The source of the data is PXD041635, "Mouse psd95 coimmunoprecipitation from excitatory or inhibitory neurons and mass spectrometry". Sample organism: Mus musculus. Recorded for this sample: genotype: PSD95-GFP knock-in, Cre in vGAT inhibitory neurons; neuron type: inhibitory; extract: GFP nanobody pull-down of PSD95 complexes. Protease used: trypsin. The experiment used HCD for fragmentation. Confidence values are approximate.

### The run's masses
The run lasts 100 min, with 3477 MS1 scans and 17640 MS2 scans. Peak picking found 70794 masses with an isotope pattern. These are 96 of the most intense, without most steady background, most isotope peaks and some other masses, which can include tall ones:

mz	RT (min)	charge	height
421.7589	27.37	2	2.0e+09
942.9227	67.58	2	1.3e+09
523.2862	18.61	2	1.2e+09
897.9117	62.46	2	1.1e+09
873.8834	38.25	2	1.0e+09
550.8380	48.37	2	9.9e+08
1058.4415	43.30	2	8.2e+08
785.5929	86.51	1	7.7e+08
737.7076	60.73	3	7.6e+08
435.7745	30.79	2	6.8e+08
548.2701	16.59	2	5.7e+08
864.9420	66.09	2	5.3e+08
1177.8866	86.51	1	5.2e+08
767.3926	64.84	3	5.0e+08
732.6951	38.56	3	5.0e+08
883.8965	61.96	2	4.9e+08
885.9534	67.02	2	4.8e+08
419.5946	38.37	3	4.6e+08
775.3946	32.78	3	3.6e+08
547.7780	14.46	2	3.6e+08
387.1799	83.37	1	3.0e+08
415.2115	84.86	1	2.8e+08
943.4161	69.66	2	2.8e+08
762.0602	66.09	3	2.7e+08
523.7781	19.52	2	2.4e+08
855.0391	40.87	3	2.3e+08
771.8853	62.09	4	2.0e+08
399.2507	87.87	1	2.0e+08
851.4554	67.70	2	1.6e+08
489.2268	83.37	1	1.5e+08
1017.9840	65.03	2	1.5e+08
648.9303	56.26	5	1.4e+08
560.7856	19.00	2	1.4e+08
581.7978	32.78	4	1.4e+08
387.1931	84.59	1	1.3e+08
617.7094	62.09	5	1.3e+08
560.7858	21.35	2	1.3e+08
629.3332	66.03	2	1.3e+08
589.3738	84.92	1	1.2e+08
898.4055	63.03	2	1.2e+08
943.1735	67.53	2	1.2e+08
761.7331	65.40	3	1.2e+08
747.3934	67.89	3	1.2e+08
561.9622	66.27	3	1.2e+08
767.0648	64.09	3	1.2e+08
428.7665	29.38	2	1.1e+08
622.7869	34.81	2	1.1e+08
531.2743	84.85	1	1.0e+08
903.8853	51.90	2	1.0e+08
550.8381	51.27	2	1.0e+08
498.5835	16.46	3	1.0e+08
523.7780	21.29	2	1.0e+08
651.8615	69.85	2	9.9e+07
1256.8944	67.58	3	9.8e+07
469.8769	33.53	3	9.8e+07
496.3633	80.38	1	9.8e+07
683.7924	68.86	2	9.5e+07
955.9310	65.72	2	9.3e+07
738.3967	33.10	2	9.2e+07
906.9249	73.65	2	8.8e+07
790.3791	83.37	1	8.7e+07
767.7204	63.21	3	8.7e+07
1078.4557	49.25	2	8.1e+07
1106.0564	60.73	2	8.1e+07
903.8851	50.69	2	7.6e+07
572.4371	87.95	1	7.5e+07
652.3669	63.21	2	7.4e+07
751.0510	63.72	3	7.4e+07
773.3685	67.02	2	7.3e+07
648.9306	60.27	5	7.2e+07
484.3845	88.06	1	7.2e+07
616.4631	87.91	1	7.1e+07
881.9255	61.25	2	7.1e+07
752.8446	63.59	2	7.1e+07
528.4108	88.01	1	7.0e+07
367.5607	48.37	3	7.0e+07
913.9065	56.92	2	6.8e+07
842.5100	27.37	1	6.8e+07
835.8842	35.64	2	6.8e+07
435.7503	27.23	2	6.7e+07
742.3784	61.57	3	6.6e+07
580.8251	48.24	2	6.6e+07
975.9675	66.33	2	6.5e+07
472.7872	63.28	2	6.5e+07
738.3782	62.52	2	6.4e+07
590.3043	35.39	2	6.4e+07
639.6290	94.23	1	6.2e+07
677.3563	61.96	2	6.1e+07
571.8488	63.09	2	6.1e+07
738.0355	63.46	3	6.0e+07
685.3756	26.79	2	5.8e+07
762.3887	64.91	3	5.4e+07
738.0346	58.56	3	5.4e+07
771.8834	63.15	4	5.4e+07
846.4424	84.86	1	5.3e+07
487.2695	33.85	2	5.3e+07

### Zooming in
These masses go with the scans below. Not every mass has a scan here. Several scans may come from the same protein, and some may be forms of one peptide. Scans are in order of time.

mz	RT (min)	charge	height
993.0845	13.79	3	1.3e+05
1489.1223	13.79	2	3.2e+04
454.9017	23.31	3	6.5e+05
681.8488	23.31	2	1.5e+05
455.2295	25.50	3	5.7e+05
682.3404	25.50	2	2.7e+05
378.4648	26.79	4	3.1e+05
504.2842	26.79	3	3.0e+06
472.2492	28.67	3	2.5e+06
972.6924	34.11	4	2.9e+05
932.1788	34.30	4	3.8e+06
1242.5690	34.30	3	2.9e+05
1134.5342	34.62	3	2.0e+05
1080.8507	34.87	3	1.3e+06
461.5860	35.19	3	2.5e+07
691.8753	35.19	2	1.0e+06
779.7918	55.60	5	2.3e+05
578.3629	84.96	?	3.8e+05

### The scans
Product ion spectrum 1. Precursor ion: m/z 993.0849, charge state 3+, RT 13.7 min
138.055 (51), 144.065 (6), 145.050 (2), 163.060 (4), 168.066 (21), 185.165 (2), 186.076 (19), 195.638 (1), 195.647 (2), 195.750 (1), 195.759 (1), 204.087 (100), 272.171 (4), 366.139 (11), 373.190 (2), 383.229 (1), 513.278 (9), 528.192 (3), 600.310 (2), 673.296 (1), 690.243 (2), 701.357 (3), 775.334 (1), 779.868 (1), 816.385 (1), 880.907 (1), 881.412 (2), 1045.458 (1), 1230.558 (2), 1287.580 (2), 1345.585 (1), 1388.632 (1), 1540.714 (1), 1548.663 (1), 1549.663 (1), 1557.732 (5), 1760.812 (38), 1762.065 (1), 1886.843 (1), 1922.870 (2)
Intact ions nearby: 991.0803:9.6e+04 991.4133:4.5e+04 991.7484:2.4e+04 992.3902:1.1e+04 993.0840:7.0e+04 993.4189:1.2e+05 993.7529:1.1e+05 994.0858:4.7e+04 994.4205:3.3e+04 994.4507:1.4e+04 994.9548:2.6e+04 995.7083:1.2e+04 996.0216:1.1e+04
Sequences that fit:
#1 VIC(+57.02)TGPN(+1419.50)DTSPGSPR	fairly confident, 90%
Source protein: Glutamate receptor ionotropic, NMDA 1 (Grin1, P35438)
Explained peaks:
272.17,y2
513.28,y5
600.31,y6
701.36,y7
816.39,y8
1345.59,y13
673.30,y13²⁺
373.19,b3
1045.46,b10
185.17,a2
138.06,ox HexNAc fragment
144.07,ox HexNAc fragment
168.07,ox HexNAc-2H2O
186.08,ox HexNAc-H2O
204.09,ox HexNAc
366.14,ox HexHexNAc
528.19,ox Hex2HexNAc
880.91,Y1²⁺
1557.73,Y0
1760.81,Y1
881.41,Y1²⁺ isotope

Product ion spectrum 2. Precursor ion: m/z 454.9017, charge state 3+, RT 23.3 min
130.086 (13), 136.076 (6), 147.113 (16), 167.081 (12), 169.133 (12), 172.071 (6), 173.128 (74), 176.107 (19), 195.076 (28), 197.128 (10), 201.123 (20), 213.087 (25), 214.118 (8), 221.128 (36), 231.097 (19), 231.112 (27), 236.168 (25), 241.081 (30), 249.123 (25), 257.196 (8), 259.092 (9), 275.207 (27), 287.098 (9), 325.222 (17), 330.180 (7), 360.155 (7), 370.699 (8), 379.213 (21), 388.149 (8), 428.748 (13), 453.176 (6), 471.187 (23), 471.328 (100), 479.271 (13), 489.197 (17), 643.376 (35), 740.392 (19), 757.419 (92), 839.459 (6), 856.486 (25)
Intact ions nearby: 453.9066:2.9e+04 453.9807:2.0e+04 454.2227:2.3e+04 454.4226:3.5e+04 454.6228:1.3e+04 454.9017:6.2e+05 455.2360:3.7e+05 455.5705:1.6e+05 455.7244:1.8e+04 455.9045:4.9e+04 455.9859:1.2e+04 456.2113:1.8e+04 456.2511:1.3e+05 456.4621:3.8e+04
Sequences that fit:
#1 EEFTVNGDPVKK	confident, 99%
Source protein: Glutamate receptor ionotropic, NMDA 1 (Grin1, P35438)
Explained peaks:
147.11,y1
275.21,y2
471.33,y4
236.17,y4²⁺
643.38,y6
757.42,y7
379.21,y7²⁺
856.49,y8
428.75,y8²⁺
479.27,y9²⁺
259.09,b2
130.09,y1-NH3
257.20,y2-H2O
740.39,y7-NH3
370.70,y7-NH3²⁺
839.46,y8-NH3
241.08,b2-H2O
388.15,b3-H2O
489.20,b4-H2O
231.10,a2
169.13,int(PV-CO)
172.07,int(NG)
173.13,int(TV-CO)
197.13,int(PV)
201.12,int(TV)
213.09,int(DP)
214.12,int(VN)
221.13,int(FT-CO)
231.11,int(FT-H2O)
249.12,int(FT)
287.10,int(NGD)
325.22,int(PVK)

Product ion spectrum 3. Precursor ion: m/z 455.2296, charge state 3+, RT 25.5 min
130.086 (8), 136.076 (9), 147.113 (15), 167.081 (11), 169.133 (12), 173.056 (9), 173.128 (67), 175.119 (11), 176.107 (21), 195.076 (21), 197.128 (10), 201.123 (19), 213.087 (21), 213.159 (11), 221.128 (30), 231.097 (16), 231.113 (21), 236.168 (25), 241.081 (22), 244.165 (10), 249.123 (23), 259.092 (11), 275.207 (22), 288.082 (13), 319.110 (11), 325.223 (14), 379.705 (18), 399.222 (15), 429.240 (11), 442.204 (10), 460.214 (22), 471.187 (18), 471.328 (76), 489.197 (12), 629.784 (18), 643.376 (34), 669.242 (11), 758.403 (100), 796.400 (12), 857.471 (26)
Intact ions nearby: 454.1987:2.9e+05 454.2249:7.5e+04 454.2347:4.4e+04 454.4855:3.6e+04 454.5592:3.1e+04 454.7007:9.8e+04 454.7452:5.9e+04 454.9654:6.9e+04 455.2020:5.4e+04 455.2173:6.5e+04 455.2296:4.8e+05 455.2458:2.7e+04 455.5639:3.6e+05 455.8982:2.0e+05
Relative to scan 2, the neutral mass is about 0.98 Da heavier. Shared peaks include scan 2's b2, y1, y2, y4, y4²⁺ and y6. Shifted by that mass, divided by the ion's charge: scan 2's y7 to 758.40, y7²⁺ to 379.71, y8 to 857.47, y8²⁺ to 429.24.
Sequences that fit:
#1 EEFTVN(+0.98)GDPVKK	confident, 99%
Source protein: Glutamate receptor ionotropic, NMDA 1 (Grin1, P35438)
Explained peaks:
147.11,y1
275.21,y2
471.33,y4
236.17,y4²⁺
643.38,y6
758.40,y7
379.71,y7²⁺
857.47,y8
429.24,y8²⁺
259.09,b2
130.09,y1-NH3
241.08,b2-H2O
489.20,b4-H2O
231.10,a2
169.13,int(PV-CO)
173.06,int(N(+0.98)G)
173.13,int(TV-CO)
197.13,int(PV)
201.12,int(TV)
213.09,int(DP)
221.13,int(FT-CO)
231.11,int(FT-H2O)
249.12,int(FT)
288.08,int(N(+0.98)GD)
325.22,int(PVK)

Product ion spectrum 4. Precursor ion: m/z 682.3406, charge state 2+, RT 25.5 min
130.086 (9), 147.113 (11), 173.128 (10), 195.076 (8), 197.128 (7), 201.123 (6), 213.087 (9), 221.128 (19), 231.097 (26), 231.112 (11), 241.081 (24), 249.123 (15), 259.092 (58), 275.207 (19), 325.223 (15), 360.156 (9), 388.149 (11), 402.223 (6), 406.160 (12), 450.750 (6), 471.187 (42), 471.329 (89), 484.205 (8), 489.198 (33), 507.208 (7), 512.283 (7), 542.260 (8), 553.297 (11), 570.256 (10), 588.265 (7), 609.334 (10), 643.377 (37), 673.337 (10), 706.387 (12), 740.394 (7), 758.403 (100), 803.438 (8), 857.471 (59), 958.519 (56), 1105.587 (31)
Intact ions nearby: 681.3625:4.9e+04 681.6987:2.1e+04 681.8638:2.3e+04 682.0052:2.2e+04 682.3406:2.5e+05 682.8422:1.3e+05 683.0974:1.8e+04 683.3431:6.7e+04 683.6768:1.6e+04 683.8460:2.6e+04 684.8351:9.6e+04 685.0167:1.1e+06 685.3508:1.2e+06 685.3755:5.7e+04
The same neutral mass as scan 3, at another charge and at about the same time. Recurring here: scan 3's b2, y1, y2, y4, y6, y7 and y8.
Sequences that fit:
#1 EEFTVN(+0.98)GDPVKK	confident, 99%
Source protein: Glutamate receptor ionotropic, NMDA 1 (Grin1, P35438)
Explained peaks:
147.11,y1
275.21,y2
471.33,y4
643.38,y6
758.40,y7
857.47,y8
958.52,y9
1105.59,y10
553.30,y10²⁺
259.09,b2
406.16,b3
507.21,b4
130.09,y1-NH3
740.39,y7-H2O
241.08,b2-H2O
388.15,b3-H2O
489.20,b4-H2O
588.27,b5-H2O
231.10,a2
673.34,precursor-H2O²⁺
173.13,int(TV-CO)
197.13,int(PV)
201.12,int(TV)
213.09,int(DP)
221.13,int(FT-CO)
231.11,int(FT-H2O)
249.12,int(FT)
325.22,int(PVK)

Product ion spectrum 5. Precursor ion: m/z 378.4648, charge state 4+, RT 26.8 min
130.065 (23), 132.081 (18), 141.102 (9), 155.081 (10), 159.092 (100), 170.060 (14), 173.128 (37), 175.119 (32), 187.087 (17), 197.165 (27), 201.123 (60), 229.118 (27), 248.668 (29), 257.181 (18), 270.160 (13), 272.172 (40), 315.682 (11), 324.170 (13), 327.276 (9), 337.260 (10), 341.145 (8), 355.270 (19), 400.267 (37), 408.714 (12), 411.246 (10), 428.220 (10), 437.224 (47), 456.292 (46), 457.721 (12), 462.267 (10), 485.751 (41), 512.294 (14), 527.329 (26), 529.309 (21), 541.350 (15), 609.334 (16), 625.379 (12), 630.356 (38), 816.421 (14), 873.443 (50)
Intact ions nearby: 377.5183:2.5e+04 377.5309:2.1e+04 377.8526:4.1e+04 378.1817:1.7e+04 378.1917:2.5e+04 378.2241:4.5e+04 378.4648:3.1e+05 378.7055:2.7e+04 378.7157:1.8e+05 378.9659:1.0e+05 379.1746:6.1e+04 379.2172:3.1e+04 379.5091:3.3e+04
Sequences that fit:
#1 KIIWPGGETEKPR	confident, 99%
Source protein: Glutamate receptor ionotropic, NMDA 1 (Grin1, P35438)
Explained peaks:
175.12,y1
272.17,y2
400.27,y3
529.31,y4
630.36,y5
315.68,y5²⁺
816.42,y7
408.71,y7²⁺
873.44,y8
437.22,y8²⁺
485.75,y9²⁺
324.17,y9³⁺
355.27,b3
541.35,b4
428.22,y8-H2O²⁺
337.26,b3-H2O
327.28,a3
155.08,int(PG)
341.15,int(PGGE)
159.09,immonium W

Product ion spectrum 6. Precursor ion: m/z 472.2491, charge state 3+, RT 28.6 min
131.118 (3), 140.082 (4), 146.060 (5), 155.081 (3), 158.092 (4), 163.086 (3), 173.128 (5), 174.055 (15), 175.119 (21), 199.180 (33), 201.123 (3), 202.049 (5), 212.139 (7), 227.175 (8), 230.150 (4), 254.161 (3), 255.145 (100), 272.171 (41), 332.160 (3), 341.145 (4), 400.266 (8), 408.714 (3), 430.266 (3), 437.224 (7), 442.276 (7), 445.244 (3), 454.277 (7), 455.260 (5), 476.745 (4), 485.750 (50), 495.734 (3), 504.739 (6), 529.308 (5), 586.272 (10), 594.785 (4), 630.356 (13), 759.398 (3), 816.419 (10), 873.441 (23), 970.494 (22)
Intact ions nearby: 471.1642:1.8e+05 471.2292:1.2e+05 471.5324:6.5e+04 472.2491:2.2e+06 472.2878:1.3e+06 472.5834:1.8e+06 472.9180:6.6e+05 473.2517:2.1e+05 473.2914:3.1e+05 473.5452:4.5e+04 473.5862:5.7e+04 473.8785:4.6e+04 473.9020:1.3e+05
Compared with scan 5, the neutral mass is about 96.10 Da lighter. The peaks in common include scan 5's y3, y4, y5, y7, y7²⁺, y8, y8²⁺ and y9²⁺. Shifted by that mass: that scan's b4 to 445.24 (b3 here).
Sequences that fit:
#1 IIW(+31.99)PGGETEKPR	fairly confident, 90%
Source protein: Glutamate receptor ionotropic, NMDA 1 (Grin1, P35438)
Explained peaks:
175.12,y1
272.17,y2
400.27,y3
529.31,y4
630.36,y5
759.40,y6
816.42,y7
408.71,y7²⁺
873.44,y8
437.22,y8²⁺
970.49,y9
485.75,y9²⁺
594.79,y10²⁺
227.18,b2
445.24,b3
158.09,y1-NH3
254.16,y2-H2O
255.15,y2-NH3
476.75,y9-H2O²⁺
586.27,y10-NH3²⁺
199.18,a2
155.08,int(PG)
332.16,int(IW(+31.99))
341.15,int(PGGE)

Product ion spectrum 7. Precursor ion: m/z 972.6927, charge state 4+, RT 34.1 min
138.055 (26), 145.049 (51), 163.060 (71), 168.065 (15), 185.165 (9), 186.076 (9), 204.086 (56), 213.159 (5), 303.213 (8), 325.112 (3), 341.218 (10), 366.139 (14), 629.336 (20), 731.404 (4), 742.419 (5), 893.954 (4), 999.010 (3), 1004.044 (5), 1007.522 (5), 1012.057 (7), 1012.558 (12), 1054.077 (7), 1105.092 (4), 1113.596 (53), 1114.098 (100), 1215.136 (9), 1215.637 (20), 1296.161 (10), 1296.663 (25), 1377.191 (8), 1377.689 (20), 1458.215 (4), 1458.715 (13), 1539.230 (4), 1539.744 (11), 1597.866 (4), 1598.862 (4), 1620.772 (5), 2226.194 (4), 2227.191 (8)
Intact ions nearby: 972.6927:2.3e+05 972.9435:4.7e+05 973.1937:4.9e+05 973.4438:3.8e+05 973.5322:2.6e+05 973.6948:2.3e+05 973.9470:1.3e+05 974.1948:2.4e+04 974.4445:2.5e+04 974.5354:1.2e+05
Sequences that fit:
#1 LVQVGIYN(+1864.63)GTHVIPNDRK	fairly confident, 90%
Source protein: Glutamate receptor ionotropic, NMDA 1 (Grin1, P35438)
Explained peaks:
303.21,y2
629.34,y5
742.42,y6
213.16,b2
341.22,b3
185.17,a2
138.06,ox HexNAc fragment
168.07,ox HexNAc-2H2O
186.08,ox HexNAc-H2O
204.09,ox HexNAc
366.14,ox HexHexNAc
1012.06,Y0²⁺
1113.60,Y1²⁺
1215.14,Y2²⁺
1296.16,Y3²⁺
1377.19,Y4²⁺
1458.22,Y5²⁺
2226.19,Y1
1012.56,Y0²⁺ isotope
1114.10,Y1²⁺ isotope
1215.64,Y2²⁺ isotope
1296.66,Y3²⁺ isotope
1377.69,Y4²⁺ isotope
1458.72,Y5²⁺ isotope
2227.19,Y1 isotope

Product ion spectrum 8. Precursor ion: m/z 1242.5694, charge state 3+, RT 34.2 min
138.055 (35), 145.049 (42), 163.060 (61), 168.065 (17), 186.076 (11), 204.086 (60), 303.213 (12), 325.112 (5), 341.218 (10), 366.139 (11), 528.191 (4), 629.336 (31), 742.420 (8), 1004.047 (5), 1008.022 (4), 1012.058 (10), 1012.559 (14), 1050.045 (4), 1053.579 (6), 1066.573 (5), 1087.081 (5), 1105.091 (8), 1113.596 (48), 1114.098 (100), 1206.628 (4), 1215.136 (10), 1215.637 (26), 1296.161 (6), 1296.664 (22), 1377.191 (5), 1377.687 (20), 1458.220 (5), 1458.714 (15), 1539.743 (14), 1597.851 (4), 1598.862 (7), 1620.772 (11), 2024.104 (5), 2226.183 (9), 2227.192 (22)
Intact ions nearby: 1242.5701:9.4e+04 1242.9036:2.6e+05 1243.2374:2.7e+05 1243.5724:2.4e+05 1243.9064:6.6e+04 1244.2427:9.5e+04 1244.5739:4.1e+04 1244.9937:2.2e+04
Sequences that fit:
#1 LVQVGIYN(+1702.58)GTHVIPNDRK	fairly confident, 90%
Source protein: Glutamate receptor ionotropic, NMDA 1 (Grin1, P35438)
Explained peaks:
303.21,y2
629.34,y5
742.42,y6
341.22,b3
138.06,ox HexNAc fragment
168.07,ox HexNAc-2H2O
186.08,ox HexNAc-H2O
204.09,ox HexNAc
366.14,ox HexHexNAc
528.19,ox Hex2HexNAc
1012.06,Y0²⁺
1113.60,Y1²⁺
1215.14,Y2²⁺
1296.16,Y3²⁺
1377.19,Y4²⁺
1458.22,Y5²⁺
2226.18,Y1
1012.56,Y0²⁺ isotope
1114.10,Y1²⁺ isotope
1215.64,Y2²⁺ isotope
1458.71,Y5²⁺ isotope
2227.19,Y1 isotope

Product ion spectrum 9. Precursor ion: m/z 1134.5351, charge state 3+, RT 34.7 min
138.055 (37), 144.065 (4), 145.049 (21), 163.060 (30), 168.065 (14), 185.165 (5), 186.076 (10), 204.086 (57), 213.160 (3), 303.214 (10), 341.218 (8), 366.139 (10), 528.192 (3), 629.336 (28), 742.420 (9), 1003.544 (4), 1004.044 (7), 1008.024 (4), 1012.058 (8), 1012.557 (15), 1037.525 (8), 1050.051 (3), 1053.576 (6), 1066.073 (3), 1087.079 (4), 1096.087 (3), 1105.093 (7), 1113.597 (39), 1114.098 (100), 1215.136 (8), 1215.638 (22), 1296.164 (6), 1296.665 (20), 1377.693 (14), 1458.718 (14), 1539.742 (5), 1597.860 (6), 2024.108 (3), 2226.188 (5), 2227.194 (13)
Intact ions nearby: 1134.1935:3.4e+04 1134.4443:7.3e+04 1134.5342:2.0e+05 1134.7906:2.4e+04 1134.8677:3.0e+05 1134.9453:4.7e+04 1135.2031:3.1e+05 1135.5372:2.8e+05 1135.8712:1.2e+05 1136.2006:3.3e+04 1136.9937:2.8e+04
Sequences that fit:
#1 LVQVGIYN(+1378.48)GTHVIPNDRK	fairly confident, 90%
Source protein: Glutamate receptor ionotropic, NMDA 1 (Grin1, P35438)
Explained peaks:
303.21,y2
629.34,y5
742.42,y6
213.16,b2
341.22,b3
185.17,a2
138.06,ox HexNAc fragment
144.07,ox HexNAc fragment
168.07,ox HexNAc-2H2O
186.08,ox HexNAc-H2O
204.09,ox HexNAc
366.14,ox HexHexNAc
528.19,ox Hex2HexNAc
1012.06,Y0²⁺
1113.60,Y1²⁺
1215.14,Y2²⁺
1296.16,Y3²⁺
2226.19,Y1
1012.56,Y0²⁺ isotope
1114.10,Y1²⁺ isotope
1215.64,Y2²⁺ isotope
2227.19,Y1 isotope

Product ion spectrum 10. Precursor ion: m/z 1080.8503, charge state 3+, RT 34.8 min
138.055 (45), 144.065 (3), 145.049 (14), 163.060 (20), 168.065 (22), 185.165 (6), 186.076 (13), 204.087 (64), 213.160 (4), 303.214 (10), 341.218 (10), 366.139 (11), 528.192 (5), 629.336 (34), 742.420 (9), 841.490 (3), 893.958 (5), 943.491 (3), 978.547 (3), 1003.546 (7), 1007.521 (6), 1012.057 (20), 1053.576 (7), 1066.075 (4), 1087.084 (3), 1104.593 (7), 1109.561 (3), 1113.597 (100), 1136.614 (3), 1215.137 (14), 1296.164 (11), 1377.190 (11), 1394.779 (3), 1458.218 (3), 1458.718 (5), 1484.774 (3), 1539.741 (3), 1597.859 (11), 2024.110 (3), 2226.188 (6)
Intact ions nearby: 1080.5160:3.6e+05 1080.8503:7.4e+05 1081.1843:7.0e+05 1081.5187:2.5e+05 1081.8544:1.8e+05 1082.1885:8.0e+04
Sequences that fit:
#1 LVQVGIYN(+1216.42)GTHVIPNDRK selected as M+1	fairly confident, 90%
Source protein: Glutamate receptor ionotropic, NMDA 1 (Grin1, P35438)
Explained peaks:
303.21,y2
629.34,y5
742.42,y6
841.49,y7
978.55,y8
1136.61,y10
213.16,b2
341.22,b3
1394.78,b13
185.17,a2
138.06,ox HexNAc fragment
144.07,ox HexNAc fragment
168.07,ox HexNAc-2H2O
186.08,ox HexNAc-H2O
204.09,ox HexNAc
366.14,ox HexHexNAc
528.19,ox Hex2HexNAc
1012.06,Y0²⁺
1113.60,Y1²⁺
1215.14,Y2²⁺
1296.16,Y3²⁺
1377.19,Y4²⁺
1458.22,Y5²⁺
2226.19,Y1
1458.72,Y5²⁺ isotope

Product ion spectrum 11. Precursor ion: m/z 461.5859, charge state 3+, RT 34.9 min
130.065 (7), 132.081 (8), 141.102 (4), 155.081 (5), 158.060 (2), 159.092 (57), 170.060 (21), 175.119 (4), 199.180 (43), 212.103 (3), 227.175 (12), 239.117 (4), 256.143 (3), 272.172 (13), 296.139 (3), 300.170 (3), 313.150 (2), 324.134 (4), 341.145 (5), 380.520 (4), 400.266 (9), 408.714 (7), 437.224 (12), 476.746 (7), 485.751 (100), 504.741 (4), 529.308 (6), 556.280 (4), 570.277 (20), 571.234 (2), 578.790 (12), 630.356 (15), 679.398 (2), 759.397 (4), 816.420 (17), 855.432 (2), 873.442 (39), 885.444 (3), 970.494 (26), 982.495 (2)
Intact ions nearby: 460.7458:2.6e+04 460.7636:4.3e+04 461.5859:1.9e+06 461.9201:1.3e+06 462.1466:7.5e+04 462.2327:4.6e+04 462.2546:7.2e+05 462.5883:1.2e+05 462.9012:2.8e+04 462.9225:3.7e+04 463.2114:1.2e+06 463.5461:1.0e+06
Compared with scan 6, this peptide measures about 31.99 Da lighter. Recurring here: that scan's y5, y6, y7, y7²⁺, y8, y8²⁺, y9 and y9²⁺. Moved by the same mass, divided by the ion's charge: scan 6's y10²⁺ to 578.79.
Sequences that fit:
#1 IIWPGGETEKPR	confident, 99%
Source protein: Glutamate receptor ionotropic, NMDA 1 (Grin1, P35438)
Explained peaks:
175.12,y1
272.17,y2
400.27,y3
529.31,y4
630.36,y5
759.40,y6
816.42,y7
408.71,y7²⁺
873.44,y8
437.22,y8²⁺
970.49,y9
485.75,y9²⁺
578.79,y10²⁺
227.18,b2
855.43,y8-H2O
476.75,y9-H2O²⁺
570.28,y10-NH3²⁺
199.18,a2
155.08,int(PG)
212.10,int(PGG)
300.17,int(IW)
341.15,int(PGGE)
571.23,int(PGGETE)
159.09,immonium W

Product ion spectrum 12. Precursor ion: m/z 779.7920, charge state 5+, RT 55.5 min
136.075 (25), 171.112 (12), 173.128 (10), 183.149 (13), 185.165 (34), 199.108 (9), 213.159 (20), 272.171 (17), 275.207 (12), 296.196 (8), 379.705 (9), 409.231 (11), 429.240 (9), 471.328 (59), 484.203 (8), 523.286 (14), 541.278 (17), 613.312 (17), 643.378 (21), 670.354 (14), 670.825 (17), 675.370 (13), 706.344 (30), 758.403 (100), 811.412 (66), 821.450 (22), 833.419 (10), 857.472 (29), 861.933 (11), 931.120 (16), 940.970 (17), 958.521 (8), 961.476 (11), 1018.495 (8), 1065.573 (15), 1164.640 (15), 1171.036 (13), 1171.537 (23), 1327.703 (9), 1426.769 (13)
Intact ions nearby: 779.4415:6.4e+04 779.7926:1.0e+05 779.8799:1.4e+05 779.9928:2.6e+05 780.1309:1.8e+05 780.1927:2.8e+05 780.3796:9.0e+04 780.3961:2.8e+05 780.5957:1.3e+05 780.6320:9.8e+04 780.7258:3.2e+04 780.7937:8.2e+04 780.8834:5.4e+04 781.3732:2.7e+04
Compared with scan 3, this peptide measures about 2531.26 Da heavier. The peaks in common include that scan's y2, y4, y6, y7, y7²⁺, y8 and y8²⁺.
Sequences that fit:
#1 IVTIHQEPFVYVKPTMSDGTC(+57.02)KEEFTVN(+0.98)GDPVKK	fairly confident, 90%
Source protein: Glutamate receptor ionotropic, NMDA 1 (Grin1, P35438)
Explained peaks:
275.21,y2
471.33,y4
643.38,y6
758.40,y7
379.71,y7²⁺
857.47,y8
429.24,y8²⁺
958.52,y9
1171.04,y21²⁺
213.16,b2
821.45,b7
1065.57,b9
1164.64,b10
1327.70,b11
1426.77,b12
296.20,b3-H2O
185.17,a2
171.11,int(PT-CO)
199.11,int(PT)
136.08,immonium Y
1171.54,y21²⁺ isotope

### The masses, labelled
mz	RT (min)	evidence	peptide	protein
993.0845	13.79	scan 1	VIC(+57.02)TGPN(+1419.50)DTSPGSPR	Grin1
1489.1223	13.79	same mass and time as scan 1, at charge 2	VIC(+57.02)TGPN(+1419.50)DTSPGSPR	Grin1
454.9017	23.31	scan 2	EEFTVNGDPVKK	Grin1
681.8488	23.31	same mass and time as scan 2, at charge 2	EEFTVNGDPVKK	Grin1
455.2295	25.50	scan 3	EEFTVN(+0.98)GDPVKK	Grin1
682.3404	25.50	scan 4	EEFTVN(+0.98)GDPVKK	Grin1
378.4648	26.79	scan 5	KIIWPGGETEKPR	Grin1
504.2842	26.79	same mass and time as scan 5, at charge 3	KIIWPGGETEKPR	Grin1
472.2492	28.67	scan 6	IIW(+31.99)PGGETEKPR	Grin1
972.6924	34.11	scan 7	LVQVGIYN(+1864.63)GTHVIPNDRK	Grin1
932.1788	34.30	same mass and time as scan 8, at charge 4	LVQVGIYN(+1702.58)GTHVIPNDRK	Grin1
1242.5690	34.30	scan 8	LVQVGIYN(+1702.58)GTHVIPNDRK	Grin1
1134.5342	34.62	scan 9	LVQVGIYN(+1378.48)GTHVIPNDRK	Grin1
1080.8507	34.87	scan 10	LVQVGIYN(+1216.42)GTHVIPNDRK selected as M+1	Grin1
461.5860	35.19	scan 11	IIWPGGETEKPR	Grin1
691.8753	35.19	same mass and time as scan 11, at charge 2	IIWPGGETEKPR	Grin1
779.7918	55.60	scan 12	IVTIHQEPFVYVKPTMSDGTC(+57.02)KEEFTVN(+0.98)GDPVKK	Grin1
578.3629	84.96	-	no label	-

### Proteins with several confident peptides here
- Scans 1, 2, 3, 4, 5, 6, 7, 8, 9, 10, 11 and 12: 6 peptides of Glutamate receptor ionotropic, NMDA 1 (Grin1, P35438). These scans cover residues 361-390 and 400-448 of its 938 residues.